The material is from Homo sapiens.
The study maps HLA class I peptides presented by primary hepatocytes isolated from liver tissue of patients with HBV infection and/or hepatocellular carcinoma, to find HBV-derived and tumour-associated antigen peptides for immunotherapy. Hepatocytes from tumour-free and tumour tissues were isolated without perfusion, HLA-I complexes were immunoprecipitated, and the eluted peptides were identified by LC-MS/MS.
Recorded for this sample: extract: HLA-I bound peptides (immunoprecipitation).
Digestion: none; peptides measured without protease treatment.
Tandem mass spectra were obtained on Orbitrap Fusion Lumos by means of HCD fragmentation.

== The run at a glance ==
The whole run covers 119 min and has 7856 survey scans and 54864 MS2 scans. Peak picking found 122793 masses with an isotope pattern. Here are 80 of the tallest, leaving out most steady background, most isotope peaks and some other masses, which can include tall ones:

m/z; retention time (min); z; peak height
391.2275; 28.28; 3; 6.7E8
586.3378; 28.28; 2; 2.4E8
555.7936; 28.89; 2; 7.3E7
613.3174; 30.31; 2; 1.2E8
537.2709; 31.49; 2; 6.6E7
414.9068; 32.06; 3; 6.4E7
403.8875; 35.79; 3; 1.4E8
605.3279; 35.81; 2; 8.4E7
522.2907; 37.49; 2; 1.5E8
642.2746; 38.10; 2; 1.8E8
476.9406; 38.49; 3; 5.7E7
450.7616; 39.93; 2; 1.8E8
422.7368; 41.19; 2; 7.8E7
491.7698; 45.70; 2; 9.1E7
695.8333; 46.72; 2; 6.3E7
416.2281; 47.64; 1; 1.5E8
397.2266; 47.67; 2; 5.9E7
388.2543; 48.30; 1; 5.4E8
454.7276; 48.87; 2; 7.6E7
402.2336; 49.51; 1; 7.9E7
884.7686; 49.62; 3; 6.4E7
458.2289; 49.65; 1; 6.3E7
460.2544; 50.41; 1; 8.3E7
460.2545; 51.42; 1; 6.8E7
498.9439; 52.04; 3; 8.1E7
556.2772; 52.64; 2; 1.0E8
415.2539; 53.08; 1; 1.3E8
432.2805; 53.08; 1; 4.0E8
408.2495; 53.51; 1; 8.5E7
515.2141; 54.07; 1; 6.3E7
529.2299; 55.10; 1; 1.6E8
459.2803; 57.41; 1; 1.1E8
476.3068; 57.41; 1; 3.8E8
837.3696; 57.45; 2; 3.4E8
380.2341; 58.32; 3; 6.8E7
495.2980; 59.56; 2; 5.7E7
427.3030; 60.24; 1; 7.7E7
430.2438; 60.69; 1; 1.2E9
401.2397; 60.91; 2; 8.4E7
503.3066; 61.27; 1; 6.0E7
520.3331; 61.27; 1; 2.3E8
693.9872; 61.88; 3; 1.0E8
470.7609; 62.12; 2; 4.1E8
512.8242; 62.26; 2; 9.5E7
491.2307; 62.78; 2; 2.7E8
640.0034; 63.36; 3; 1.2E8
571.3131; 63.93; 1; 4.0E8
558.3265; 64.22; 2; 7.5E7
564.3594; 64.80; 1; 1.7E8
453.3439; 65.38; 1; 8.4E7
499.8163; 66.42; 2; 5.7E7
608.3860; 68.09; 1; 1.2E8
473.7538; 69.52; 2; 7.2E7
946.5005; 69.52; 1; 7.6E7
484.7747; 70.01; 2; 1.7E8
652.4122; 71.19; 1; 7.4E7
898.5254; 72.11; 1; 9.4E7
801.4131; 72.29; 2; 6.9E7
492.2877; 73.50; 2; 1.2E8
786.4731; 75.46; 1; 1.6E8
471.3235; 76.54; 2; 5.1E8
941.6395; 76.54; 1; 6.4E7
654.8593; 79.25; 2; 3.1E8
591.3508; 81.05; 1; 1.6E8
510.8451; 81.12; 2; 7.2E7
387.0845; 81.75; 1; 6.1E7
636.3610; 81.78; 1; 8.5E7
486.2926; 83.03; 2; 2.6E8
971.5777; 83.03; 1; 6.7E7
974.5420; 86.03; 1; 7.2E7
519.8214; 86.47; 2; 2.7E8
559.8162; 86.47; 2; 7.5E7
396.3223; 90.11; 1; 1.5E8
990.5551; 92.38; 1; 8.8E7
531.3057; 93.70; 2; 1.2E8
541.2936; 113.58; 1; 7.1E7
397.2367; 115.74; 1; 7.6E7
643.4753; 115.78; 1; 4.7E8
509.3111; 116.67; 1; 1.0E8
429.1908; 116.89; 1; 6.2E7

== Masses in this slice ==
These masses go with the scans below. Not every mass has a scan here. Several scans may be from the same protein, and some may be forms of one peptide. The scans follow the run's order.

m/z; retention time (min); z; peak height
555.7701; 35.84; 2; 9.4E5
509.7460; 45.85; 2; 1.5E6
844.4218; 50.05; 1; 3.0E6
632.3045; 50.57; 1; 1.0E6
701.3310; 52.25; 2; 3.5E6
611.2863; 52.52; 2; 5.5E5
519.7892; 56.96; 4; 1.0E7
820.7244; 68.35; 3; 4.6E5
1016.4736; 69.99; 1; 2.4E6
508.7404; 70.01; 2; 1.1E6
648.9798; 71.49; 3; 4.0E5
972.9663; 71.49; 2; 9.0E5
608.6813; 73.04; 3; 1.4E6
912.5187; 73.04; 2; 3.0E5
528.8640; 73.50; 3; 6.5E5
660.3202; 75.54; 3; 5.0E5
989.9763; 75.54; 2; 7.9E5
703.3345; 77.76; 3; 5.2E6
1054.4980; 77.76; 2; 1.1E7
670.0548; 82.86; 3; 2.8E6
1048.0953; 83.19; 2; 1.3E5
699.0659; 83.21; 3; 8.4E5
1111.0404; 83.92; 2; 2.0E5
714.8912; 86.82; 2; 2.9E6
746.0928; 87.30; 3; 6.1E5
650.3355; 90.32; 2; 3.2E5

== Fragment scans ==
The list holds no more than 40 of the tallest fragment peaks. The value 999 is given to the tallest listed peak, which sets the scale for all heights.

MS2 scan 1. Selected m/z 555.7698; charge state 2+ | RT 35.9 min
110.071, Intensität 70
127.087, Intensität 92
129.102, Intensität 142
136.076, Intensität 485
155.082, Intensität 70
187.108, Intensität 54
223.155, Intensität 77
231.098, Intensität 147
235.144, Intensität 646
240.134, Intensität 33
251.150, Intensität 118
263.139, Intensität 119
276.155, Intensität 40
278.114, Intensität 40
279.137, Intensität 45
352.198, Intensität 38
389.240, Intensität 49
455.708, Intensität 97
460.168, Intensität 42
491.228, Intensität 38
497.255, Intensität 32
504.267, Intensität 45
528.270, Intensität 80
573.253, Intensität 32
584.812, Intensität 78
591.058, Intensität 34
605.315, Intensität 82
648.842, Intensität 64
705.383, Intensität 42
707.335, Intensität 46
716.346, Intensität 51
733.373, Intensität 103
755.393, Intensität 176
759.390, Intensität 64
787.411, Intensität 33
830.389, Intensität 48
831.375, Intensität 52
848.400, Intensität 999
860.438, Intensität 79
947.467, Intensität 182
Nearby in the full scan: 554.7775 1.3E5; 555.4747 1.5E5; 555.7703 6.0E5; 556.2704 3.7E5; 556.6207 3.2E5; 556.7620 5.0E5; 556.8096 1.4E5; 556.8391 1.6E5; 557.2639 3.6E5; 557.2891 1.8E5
Ranked matches:
- YVDQTDLEK, probability 0.99
From: Hydroxymethylglutaryl-CoA synthase, mitochondrial (HMGCS2, P54868)
Peak annotations: 276.155: y2, 389.240: y3, 504.267: y4, 605.315: y5, 733.373: y6, 848.400: y7, 947.467: y8, 263.139: b2, 129.102: y1-H2O, 716.346: y6-NH3, 830.389: y7-H2O, 831.375: y7-NH3, 235.144: a2, 460.168: DQTD internal, 136.076: Y immonium

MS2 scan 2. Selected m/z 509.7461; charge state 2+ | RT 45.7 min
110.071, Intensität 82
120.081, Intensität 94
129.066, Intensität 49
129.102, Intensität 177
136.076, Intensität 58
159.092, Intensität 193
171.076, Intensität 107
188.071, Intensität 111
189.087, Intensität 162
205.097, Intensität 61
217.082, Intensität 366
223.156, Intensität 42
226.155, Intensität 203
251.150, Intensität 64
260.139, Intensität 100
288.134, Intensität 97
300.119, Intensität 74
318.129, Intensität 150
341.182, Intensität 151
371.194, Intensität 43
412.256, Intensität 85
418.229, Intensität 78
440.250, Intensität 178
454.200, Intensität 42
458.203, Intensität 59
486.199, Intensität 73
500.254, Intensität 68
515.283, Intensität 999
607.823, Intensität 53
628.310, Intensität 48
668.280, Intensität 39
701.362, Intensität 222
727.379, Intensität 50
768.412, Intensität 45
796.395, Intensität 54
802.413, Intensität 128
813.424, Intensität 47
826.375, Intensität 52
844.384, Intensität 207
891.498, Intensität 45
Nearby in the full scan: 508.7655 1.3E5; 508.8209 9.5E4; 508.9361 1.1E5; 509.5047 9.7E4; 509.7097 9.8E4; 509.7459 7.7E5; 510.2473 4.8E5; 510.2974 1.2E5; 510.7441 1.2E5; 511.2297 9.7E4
Ranked matches:
- TDTWPKDVG, probability 0.99
From: Hydroxymethylglutaryl-CoA synthase, mitochondrial (HMGCS2, P54868)
Peak annotations: 418.229: y4, 515.283: y5, 701.362: y6, 802.413: y7, 217.082: b2, 318.129: b3, 844.384: b7, 300.119: b3-H2O, 486.199: b4-H2O, 826.375: b7-H2O, 189.087: a2, 226.155: PK internal, 260.139: TW-CO internal, 288.134: TW internal, 341.182: PKD internal, 440.250: PKDV internal, 159.092: W immonium

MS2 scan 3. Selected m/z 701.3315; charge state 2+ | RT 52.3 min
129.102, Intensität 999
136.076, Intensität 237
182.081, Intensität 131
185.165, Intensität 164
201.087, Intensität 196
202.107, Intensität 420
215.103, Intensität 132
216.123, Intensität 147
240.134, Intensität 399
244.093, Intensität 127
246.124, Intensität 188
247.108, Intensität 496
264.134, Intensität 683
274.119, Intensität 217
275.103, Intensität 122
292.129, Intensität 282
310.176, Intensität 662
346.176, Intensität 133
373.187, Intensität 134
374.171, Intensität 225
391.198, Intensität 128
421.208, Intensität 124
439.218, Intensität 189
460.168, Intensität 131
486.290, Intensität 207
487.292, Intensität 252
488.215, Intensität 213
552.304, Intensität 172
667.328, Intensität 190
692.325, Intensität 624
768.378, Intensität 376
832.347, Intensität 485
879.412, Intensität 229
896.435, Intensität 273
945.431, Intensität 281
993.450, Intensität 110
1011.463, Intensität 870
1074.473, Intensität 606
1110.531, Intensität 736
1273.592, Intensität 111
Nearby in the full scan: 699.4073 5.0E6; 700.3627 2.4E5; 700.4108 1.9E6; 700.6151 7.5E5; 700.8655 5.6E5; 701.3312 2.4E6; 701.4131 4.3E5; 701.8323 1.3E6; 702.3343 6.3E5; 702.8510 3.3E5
Ranked matches:
- QYVDQTDLEKY, probability 0.99
From: Hydroxymethylglutaryl-CoA synthase, mitochondrial (HMGCS2, P54868)
Peak annotations: 182.081: y1, 310.176: y2, 439.218: y3, 552.304: y4, 667.328: y5, 768.378: y6, 896.435: y7, 1011.463: y8, 1110.531: y9, 1273.592: y10, 292.129: b2, 391.198: b3, 421.208: y3-H2O, 879.412: y7-NH3, 993.450: y8-H2O, 274.119: b2-H2O, 275.103: b2-NH3, 373.187: b3-H2O, 374.171: b3-NH3, 488.215: b4-H2O, 832.347: b7-H2O, 945.431: b8-H2O, 1074.473: b9-H2O, 264.134: a2, 692.325: parent-H2O++, 215.103: VD internal, 244.093: DQ internal, 460.168: DQTD internal, 136.076: Y immonium

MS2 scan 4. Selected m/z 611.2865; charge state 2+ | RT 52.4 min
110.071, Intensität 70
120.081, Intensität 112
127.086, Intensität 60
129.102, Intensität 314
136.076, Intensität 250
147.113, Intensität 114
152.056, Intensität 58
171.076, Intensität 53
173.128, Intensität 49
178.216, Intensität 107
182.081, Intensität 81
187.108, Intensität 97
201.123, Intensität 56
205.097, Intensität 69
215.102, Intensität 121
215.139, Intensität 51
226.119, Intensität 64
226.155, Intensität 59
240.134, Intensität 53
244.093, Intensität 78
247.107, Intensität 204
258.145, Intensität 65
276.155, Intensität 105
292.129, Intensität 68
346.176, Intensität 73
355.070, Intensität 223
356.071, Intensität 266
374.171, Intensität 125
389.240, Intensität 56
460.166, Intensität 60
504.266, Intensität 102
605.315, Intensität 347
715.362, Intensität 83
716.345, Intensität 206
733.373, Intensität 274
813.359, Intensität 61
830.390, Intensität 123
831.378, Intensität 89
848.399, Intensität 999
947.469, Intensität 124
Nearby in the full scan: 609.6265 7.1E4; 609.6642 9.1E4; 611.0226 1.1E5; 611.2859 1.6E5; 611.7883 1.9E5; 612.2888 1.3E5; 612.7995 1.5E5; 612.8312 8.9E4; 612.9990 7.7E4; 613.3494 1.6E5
Against scan 1, the neutral mass is about 111.03 Da heavier. Shared peaks include that scan's y2, y3, y4, y5, y6, y7 and y8. Shifted by that mass: that scan's b2 to 374.171 (b3 here).
Ranked matches:
- [Gln->pyro-Glu]-QYVDQTDLEK, probability 0.99
From: Hydroxymethylglutaryl-CoA synthase, mitochondrial (HMGCS2, P54868)
Peak annotations: 147.113: y1, 276.155: y2, 389.240: y3, 504.266: y4, 605.315: y5, 733.373: y6, 848.399: y7, 947.469: y8, 374.171: b3, 129.102: y1-H2O, 258.145: y2-H2O, 715.362: y6-H2O, 716.345: y6-NH3, 830.390: y7-H2O, 831.378: y7-NH3, 247.107: a2, 346.176: a3, 187.108: VD-CO internal, 215.102: VD internal, 244.093: DQ internal, 460.166: DQTD internal, 136.076: Y immonium

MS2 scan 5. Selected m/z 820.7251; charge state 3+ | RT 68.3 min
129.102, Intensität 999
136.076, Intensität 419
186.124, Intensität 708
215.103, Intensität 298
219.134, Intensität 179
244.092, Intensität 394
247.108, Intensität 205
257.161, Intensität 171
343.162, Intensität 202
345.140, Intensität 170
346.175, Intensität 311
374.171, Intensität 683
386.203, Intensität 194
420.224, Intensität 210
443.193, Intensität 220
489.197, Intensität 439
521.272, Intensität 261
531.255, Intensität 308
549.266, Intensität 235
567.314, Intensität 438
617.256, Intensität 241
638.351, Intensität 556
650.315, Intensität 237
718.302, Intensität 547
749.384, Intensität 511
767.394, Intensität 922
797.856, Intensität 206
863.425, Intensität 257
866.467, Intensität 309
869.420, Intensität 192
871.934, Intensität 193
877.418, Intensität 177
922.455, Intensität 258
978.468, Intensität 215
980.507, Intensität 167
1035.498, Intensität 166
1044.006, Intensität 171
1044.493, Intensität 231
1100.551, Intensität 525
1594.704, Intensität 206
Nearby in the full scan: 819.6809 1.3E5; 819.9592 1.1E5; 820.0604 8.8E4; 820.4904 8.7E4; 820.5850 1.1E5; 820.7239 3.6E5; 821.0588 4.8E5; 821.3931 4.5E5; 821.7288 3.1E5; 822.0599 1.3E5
Ranked matches:
- [Gln->pyro-Glu]-QYVDQTDLEKYNNVEAGKYTV, probability 0.99
From: Hydroxymethylglutaryl-CoA synthase, mitochondrial (HMGCS2, P54868)
Peak annotations: 219.134: y2, 567.314: y5, 638.351: y6, 767.394: y7, 866.467: y8, 980.507: y9, 871.934: y15++, 922.455: y16++, 1044.006: y18++, 374.171: b3, 489.197: b4, 617.256: b5, 718.302: b6, 1594.704: b13, 797.856: b13++, 749.384: y7-H2O, 863.425: y15-NH3++, 247.108: a2, 346.175: a3, 186.124: GK internal, 215.103: VD internal, 244.092: DQ internal, 257.161: AGK internal, 343.162: VDQ internal, 345.140: DQT internal, 386.203: EAGK internal, 420.224: AGKY internal, 136.076: Y immonium

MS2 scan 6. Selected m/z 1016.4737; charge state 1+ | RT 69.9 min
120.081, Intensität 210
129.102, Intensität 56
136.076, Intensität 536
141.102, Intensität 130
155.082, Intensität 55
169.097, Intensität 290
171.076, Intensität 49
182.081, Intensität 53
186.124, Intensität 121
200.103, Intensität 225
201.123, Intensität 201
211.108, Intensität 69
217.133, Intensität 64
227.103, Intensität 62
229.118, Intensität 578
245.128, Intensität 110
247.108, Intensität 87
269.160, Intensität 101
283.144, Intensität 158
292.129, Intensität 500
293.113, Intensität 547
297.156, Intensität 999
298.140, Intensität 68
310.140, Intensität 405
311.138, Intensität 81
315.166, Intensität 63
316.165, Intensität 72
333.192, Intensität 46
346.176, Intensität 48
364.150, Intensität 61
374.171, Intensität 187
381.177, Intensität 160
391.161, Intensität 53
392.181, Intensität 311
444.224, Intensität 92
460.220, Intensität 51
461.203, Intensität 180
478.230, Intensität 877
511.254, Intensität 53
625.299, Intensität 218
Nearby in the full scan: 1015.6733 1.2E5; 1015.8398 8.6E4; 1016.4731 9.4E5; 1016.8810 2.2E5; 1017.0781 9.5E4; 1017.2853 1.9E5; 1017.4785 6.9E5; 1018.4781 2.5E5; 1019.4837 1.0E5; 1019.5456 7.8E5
Ranked matches:
- EVYFPAQY, probability 0.99
From: Hydroxymethylglutaryl-CoA synthase, mitochondrial (HMGCS2, P54868)
Peak annotations: 182.081: y1, 310.140: y2, 381.177: y3, 478.230: y4, 625.299: y5, 229.118: b2, 392.181: b3, 292.129: y2-H2O, 460.220: y4-H2O, 461.203: y4-NH3, 201.123: a2, 141.102: PA-CO internal, 169.097: PA internal, 200.103: AQ internal, 217.133: FP-CO internal, 245.128: FP internal, 283.144: YF-CO internal, 297.156: PAQ internal, 311.138: YF internal, 316.165: FPA internal, 444.224: FPAQ internal, 120.081: F immonium, 136.076: Y immonium

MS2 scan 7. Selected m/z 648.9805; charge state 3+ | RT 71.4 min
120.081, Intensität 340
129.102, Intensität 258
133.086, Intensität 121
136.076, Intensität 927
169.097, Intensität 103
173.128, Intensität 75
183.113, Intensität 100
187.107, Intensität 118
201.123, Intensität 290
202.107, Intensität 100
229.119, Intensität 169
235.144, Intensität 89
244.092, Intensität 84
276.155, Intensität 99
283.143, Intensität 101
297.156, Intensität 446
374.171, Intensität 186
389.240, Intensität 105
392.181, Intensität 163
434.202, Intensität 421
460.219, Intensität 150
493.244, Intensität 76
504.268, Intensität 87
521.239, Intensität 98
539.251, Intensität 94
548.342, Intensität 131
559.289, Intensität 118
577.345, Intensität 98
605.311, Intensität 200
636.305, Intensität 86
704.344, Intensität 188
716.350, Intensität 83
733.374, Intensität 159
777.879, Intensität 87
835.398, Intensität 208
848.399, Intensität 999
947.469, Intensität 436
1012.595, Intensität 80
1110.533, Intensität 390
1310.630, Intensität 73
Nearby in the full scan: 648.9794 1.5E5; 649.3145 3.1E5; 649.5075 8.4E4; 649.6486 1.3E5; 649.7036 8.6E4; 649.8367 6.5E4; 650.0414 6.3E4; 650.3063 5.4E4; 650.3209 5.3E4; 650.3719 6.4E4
Against scan 1, the neutral mass is about 834.39 Da heavier. Shared peaks include scan 1's y2, y3, y4, y5, y6, y7 and y8.
Ranked matches:
- EVYFPAQYVDQTDLEK, probability 0.99
From: Hydroxymethylglutaryl-CoA synthase, mitochondrial (HMGCS2, P54868)
Peak annotations: 276.155: y2, 389.240: y3, 504.268: y4, 605.311: y5, 733.374: y6, 848.399: y7, 947.469: y8, 1110.533: y9, 229.119: b2, 392.181: b3, 539.251: b4, 636.305: b5, 835.398: b7, 129.102: y1-H2O, 716.350: y6-NH3, 374.171: b3-H2O, 521.239: b4-H2O, 201.123: a2, 169.097: PA internal, 244.092: DQ internal, 297.156: PAQ internal, 460.219: PAQY internal, 559.289: PAQYV internal, 120.081: F immonium, 136.076: Y immonium

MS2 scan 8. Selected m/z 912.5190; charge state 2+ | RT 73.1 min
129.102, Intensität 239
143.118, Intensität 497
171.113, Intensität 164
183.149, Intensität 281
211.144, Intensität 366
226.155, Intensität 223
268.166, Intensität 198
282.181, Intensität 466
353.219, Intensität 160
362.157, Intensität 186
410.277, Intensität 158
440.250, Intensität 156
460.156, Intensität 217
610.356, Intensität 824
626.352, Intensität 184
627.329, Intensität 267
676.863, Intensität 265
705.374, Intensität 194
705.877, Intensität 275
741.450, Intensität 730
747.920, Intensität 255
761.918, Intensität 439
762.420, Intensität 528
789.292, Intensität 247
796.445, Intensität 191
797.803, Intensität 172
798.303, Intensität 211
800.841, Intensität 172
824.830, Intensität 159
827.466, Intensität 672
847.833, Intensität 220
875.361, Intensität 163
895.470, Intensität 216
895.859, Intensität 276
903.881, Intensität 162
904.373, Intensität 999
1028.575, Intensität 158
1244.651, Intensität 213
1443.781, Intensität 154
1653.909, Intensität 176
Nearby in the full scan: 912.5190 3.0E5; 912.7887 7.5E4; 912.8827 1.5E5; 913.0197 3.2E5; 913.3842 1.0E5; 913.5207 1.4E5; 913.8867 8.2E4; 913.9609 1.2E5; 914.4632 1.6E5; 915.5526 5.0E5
Ranked matches:
- AVPLAKTDTWPKDVGIL, probability 0.90
From: Hydroxymethylglutaryl-CoA synthase, mitochondrial (HMGCS2, P54868)
Peak annotations: 741.450: y7, 1028.575: y9, 1244.651: y11, 1443.781: y13, 1653.909: y15, 827.466: y15++, 171.113: b2, 268.166: b3, 761.918: b14++, 440.250: b9-H2O++, 143.118: a2, 282.181: PLA internal, 410.277: PLAK internal, 610.356: PKDVGI internal, 626.352: PLAKTD internal, 762.420: b14++ isotope

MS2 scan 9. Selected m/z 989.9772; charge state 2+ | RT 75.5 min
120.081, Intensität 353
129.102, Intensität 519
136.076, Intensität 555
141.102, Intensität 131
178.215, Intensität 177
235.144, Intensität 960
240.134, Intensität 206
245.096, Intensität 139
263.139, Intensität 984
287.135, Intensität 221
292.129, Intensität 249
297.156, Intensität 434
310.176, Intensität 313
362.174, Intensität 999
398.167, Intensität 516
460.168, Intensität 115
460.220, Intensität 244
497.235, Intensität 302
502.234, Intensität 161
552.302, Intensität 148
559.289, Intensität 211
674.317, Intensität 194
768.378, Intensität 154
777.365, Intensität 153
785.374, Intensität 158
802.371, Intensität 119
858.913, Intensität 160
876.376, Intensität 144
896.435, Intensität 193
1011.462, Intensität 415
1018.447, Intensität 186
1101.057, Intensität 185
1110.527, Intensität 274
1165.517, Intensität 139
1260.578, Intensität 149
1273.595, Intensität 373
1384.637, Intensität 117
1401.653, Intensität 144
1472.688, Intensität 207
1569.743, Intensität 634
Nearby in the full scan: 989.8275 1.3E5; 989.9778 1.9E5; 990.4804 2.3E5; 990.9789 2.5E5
Against scan 3, this peptide measures about 577.29 Da heavier. The peaks in common include that scan's y2, y4, y6, y7, y8, y9 and y10.
Ranked matches:
- VYFPAQYVDQTDLEKY, probability 0.99
From: Hydroxymethylglutaryl-CoA synthase, mitochondrial (HMGCS2, P54868)
Peak annotations: 310.176: y2, 552.302: y4, 768.378: y6, 896.435: y7, 1011.462: y8, 1110.527: y9, 1273.595: y10, 1401.653: y11, 1472.688: y12, 1569.743: y13, 785.374: y13++, 858.913: y14++, 263.139: b2, 1384.637: y11-NH3, 235.144: a2, 292.129: QY internal, 297.156: PAQ internal, 460.168: DQTD internal, 460.220: PAQY internal, 559.289: PAQYV internal, 674.317: PAQYVD internal, 120.081: F immonium, 136.076: Y immonium

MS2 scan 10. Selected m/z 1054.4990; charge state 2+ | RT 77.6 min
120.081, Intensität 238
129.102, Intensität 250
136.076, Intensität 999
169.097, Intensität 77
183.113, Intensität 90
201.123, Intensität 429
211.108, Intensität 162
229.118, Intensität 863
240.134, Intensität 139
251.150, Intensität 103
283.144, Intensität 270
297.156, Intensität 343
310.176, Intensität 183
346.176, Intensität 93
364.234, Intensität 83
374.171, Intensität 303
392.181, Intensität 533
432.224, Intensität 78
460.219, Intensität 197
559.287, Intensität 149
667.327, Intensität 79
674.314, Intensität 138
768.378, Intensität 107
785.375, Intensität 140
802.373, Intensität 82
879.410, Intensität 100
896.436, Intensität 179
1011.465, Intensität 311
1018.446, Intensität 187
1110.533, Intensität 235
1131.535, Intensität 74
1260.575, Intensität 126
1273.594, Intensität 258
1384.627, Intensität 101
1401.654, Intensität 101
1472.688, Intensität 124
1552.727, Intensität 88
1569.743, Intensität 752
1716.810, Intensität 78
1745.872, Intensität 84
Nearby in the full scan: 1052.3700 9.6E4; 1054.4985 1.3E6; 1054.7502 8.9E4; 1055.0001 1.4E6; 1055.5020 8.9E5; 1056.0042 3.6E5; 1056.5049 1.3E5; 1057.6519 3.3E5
Relative to scan 9, this peptide measures about 129.04 Da heavier. Recurring here: scan 9's y7, y8, y9, y10, y11, y12, y13 and y13++. Shifted by that mass: scan 9's b2 to 392.181 (b3 here).
Ranked matches:
- EVYFPAQYVDQTDLEKY, probability 0.99
From: Hydroxymethylglutaryl-CoA synthase, mitochondrial (HMGCS2, P54868)
Peak annotations: 310.176: y2, 667.327: y5, 768.378: y6, 896.436: y7, 1011.465: y8, 1110.533: y9, 1273.594: y10, 1401.654: y11, 1472.688: y12, 1569.743: y13, 785.375: y13++, 1716.810: y14, 229.118: b2, 392.181: b3, 879.410: y7-NH3, 1384.627: y11-NH3, 1552.727: y13-NH3, 211.108: b2-H2O, 374.171: b3-H2O, 201.123: a2, 169.097: PA internal, 297.156: PAQ internal, 460.219: PAQY internal, 559.287: PAQYV internal, 674.314: PAQYVD internal, 120.081: F immonium, 136.076: Y immonium

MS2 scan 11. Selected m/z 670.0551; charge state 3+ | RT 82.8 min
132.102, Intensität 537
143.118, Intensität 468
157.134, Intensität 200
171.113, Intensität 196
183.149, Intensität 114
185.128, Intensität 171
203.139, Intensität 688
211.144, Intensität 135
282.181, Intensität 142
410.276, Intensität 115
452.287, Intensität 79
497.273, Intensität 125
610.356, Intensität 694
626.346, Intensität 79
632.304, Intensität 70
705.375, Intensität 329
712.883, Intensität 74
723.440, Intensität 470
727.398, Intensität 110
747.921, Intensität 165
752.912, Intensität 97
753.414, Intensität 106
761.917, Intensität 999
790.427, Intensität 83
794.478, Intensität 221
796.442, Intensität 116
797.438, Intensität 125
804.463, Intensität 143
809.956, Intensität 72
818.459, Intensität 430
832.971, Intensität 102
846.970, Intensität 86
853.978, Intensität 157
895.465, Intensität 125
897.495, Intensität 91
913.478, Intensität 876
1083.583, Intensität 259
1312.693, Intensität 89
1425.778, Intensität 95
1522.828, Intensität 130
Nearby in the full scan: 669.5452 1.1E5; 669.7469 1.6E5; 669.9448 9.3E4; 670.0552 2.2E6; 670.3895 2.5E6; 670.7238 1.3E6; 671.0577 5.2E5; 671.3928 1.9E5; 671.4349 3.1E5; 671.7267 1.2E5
Compared with scan 8, the neutral mass is about 184.12 Da heavier. Shared peaks include that scan's b2 and b14++. Moved by the same mass: that scan's b3 to 452.287 (b5 here).
Ranked matches:
- AVPLAKTDTWPKDVGILAL, probability 0.99
From: Hydroxymethylglutaryl-CoA synthase, mitochondrial (HMGCS2, P54868)
Peak annotations: 132.102: y1, 203.139: y2, 171.113: b2, 452.287: b5, 1083.583: b10, 1522.828: b14, 761.917: b14++, 790.427: b15++, 846.970: b16++, 185.128: y2-H2O, 282.181: b6-NH3++, 752.912: b14-H2O++, 143.118: a2, 183.149: PL-CO internal, 211.144: PL internal, 410.276: PLAK internal, 497.273: PKDVG internal, 610.356: PKDVGI internal, 753.414: b14-H2O++ isotope

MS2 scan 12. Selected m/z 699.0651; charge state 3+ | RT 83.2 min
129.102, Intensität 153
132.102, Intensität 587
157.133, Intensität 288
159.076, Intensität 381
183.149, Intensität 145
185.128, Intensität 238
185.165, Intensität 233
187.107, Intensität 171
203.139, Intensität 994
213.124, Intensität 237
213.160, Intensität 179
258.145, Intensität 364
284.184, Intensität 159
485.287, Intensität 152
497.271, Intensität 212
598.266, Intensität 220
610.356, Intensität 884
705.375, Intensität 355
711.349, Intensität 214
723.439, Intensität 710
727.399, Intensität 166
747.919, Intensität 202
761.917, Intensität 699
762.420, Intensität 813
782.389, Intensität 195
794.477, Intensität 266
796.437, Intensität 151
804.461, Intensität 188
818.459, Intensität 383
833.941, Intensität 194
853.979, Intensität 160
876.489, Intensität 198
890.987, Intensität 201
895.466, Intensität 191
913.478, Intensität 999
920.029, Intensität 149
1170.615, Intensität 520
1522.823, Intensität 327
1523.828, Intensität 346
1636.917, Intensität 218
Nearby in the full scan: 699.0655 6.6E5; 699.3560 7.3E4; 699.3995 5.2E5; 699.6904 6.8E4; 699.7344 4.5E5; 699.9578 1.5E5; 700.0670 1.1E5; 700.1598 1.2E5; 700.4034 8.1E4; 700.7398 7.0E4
Against scan 11, this peptide measures about 87.03 Da heavier. Shared peaks include that scan's y1 and y2. Moved by the same mass, divided by the ion's charge: scan 11's b2 to 258.145 (b3 here), b10 to 1170.615 (b11 here), b15++ to 833.941 (b16++ here).
Ranked matches:
- SAVPLAKTDTWPKDVGILAL, probability 0.90
From: Hydroxymethylglutaryl-CoA synthase, mitochondrial (HMGCS2, P54868)
Peak annotations: 132.102: y1, 203.139: y2, 159.076: b2, 258.145: b3, 1170.615: b11, 833.941: b16++, 185.128: y2-H2O, 497.271: PKDVG internal, 610.356: PKDVGI internal

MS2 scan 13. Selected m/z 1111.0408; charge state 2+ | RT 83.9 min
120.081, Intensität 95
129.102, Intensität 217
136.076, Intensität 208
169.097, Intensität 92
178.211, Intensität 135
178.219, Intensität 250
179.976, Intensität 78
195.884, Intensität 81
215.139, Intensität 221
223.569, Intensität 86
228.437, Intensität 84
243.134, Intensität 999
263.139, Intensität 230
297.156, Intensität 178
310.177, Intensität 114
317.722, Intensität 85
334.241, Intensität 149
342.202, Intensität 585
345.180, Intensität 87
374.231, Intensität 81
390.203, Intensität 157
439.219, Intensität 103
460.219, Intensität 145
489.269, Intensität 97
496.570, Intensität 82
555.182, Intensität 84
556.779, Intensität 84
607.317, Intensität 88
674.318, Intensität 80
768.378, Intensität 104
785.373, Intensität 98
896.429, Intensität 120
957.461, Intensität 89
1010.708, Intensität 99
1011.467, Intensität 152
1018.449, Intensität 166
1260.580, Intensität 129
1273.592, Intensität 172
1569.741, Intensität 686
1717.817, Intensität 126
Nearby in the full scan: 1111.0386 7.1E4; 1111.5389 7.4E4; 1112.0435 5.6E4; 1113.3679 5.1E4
Relative to scan 10, the neutral mass is about 113.08 Da heavier. Recurring here: that scan's y2, y6, y7, y8, y10, y13 and y13++. Moved by the same mass: scan 10's b2 to 342.202 (b3 here).
Ranked matches:
- LEVYFPAQYVDQTDLEKY, probability 0.98
From: Hydroxymethylglutaryl-CoA synthase, mitochondrial (HMGCS2, P54868)
Peak annotations: 310.177: y2, 439.219: y3, 768.378: y6, 896.429: y7, 1011.467: y8, 1273.592: y10, 1569.741: y13, 785.373: y13++, 243.134: b2, 342.202: b3, 215.139: a2, 169.097: PA internal, 263.139: VY internal, 297.156: PAQ internal, 460.219: PAQY internal, 674.318: PAQYVD internal, 120.081: F immonium, 136.076: Y immonium

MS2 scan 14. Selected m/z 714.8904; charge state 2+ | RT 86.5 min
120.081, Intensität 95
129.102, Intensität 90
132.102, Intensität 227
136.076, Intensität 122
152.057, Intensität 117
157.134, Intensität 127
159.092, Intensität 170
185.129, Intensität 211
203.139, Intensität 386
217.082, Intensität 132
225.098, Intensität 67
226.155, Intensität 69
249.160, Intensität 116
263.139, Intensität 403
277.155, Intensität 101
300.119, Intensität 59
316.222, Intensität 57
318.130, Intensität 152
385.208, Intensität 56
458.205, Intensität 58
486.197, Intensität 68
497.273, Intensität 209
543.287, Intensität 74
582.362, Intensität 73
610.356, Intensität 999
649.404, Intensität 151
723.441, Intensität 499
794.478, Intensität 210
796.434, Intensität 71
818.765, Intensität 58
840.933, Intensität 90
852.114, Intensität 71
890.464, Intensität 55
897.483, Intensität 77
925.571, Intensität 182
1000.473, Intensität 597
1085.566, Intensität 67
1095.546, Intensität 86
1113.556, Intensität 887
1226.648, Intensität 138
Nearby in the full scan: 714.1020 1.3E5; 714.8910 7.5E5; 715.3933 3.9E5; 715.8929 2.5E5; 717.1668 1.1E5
Compared with scan 2, the neutral mass is about 410.29 Da heavier. The peaks in common include scan 2's b2 and b3. Shifted by that mass: that scan's y5 to 925.571 (y9 here).
Ranked matches:
- TDTWPKDVGILAL, probability 0.99
From: Hydroxymethylglutaryl-CoA synthase, mitochondrial (HMGCS2, P54868)
Peak annotations: 132.102: y1, 203.139: y2, 316.222: y3, 925.571: y9, 217.082: b2, 318.130: b3, 1000.473: b9, 1113.556: b10, 1226.648: b11, 185.129: y2-H2O, 300.119: b3-H2O, 486.197: b4-H2O, 1095.546: b10-H2O, 1085.566: a10, 226.155: PK internal, 385.208: DVGI internal, 497.273: PKDVG internal, 610.356: PKDVGI internal, 159.092: W immonium

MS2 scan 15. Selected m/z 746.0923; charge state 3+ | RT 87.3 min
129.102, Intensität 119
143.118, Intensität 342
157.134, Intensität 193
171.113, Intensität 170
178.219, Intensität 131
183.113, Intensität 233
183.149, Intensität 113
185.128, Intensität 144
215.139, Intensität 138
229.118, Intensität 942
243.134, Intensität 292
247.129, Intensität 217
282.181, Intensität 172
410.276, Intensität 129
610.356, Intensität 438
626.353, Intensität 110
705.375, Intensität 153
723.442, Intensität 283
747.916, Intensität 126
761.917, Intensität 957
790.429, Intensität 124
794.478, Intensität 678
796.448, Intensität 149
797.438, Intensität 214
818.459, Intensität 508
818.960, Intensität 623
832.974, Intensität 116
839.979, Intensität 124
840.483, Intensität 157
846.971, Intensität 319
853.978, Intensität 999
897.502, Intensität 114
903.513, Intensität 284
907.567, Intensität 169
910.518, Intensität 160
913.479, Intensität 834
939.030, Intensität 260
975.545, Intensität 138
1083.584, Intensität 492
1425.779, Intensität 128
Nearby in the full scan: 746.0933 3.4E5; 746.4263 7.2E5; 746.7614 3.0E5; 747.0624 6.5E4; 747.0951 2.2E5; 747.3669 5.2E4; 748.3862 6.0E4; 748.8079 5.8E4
Against scan 11, the neutral mass is about 228.11 Da heavier. Recurring here: scan 11's b2, b10, b14++, b15++ and b16++.
Ranked matches:
- AVPLAKTDTWPKDVGILALEV, probability 0.99
From: Hydroxymethylglutaryl-CoA synthase, mitochondrial (HMGCS2, P54868)
Peak annotations: 247.129: y2, 171.113: b2, 897.502: b9, 1083.584: b10, 761.917: b14++, 790.429: b15++, 846.971: b16++, 903.513: b17++, 939.030: b18++, 229.118: y2-H2O, 910.518: y9-H2O, 282.181: b6-NH3++, 143.118: a2, 410.276: PLAK internal, 610.356: PKDVGI internal, 626.353: PLAKTD internal

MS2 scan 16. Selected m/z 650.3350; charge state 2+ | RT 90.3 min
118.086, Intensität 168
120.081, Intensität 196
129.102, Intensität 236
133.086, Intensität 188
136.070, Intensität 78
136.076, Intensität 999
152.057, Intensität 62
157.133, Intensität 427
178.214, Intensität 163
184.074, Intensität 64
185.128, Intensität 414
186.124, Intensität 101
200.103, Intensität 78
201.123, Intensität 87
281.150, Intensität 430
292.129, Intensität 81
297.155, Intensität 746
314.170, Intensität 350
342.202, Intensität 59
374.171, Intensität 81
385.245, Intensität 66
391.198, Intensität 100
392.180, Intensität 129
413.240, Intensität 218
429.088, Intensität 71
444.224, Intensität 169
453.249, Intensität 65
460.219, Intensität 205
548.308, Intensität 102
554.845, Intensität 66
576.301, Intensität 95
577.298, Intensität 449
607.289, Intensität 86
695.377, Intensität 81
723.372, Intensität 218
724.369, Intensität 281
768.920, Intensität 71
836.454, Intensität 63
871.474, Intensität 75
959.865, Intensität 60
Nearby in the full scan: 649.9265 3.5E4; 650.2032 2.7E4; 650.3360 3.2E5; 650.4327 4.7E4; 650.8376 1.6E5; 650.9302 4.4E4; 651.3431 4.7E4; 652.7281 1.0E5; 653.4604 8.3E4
Ranked matches:
- ALEVYFPAQYV, probability 0.99
From: Hydroxymethylglutaryl-CoA synthase, mitochondrial (HMGCS2, P54868)
Peak annotations: 118.086: y1, 281.150: y2, 577.298: y5, 724.369: y6, 185.128: b2, 314.170: b3, 413.240: b4, 576.301: b5, 723.372: b6, 391.198: y3-H2O, 392.180: y3-NH3, 157.133: a2, 385.245: a4, 548.308: a5, 695.377: a6, 200.103: AQ internal, 292.129: QY internal, 297.155: PAQ internal, 342.202: LEV internal, 444.224: FPAQ internal, 460.219: PAQY internal, 120.081: F immonium, 136.076: Y immonium

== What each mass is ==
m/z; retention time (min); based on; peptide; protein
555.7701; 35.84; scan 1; YVDQTDLEK; HMGCS2
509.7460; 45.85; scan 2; TDTWPKDVG; HMGCS2
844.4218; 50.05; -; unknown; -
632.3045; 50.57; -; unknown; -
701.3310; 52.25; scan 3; QYVDQTDLEKY; HMGCS2
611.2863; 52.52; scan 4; [Gln->pyro-Glu]-QYVDQTDLEK; HMGCS2
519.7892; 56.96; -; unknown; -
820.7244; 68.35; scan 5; [Gln->pyro-Glu]-QYVDQTDLEKYNNVEAGKYTV; HMGCS2
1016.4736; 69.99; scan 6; EVYFPAQY; HMGCS2
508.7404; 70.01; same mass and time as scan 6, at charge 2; EVYFPAQY; HMGCS2
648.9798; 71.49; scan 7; EVYFPAQYVDQTDLEK; HMGCS2
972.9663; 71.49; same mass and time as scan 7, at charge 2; EVYFPAQYVDQTDLEK; HMGCS2
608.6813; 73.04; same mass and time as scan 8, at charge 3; AVPLAKTDTWPKDVGIL; HMGCS2
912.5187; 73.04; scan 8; AVPLAKTDTWPKDVGIL; HMGCS2
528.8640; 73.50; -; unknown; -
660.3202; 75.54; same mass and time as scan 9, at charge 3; VYFPAQYVDQTDLEKY; HMGCS2
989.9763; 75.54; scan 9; VYFPAQYVDQTDLEKY; HMGCS2
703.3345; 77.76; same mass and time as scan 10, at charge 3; EVYFPAQYVDQTDLEKY; HMGCS2
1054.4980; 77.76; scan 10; EVYFPAQYVDQTDLEKY; HMGCS2
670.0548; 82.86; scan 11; AVPLAKTDTWPKDVGILAL; HMGCS2
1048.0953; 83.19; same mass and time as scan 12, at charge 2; SAVPLAKTDTWPKDVGILAL; HMGCS2
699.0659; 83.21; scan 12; SAVPLAKTDTWPKDVGILAL; HMGCS2
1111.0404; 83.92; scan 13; LEVYFPAQYVDQTDLEKY; HMGCS2
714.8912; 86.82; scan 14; TDTWPKDVGILAL; HMGCS2
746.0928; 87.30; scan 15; AVPLAKTDTWPKDVGILALEV; HMGCS2
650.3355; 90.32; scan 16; ALEVYFPAQYV; HMGCS2

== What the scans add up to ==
- Scans 1, 2, 3, 4, 5, 6, 7, 8, 9, 10, 11, 12, 13, 14, 15 and 16: 16 peptides of Hydroxymethylglutaryl-CoA synthase, mitochondrial (HMGCS2, P54868). These scans cover residues 40-86 of its 508 residues.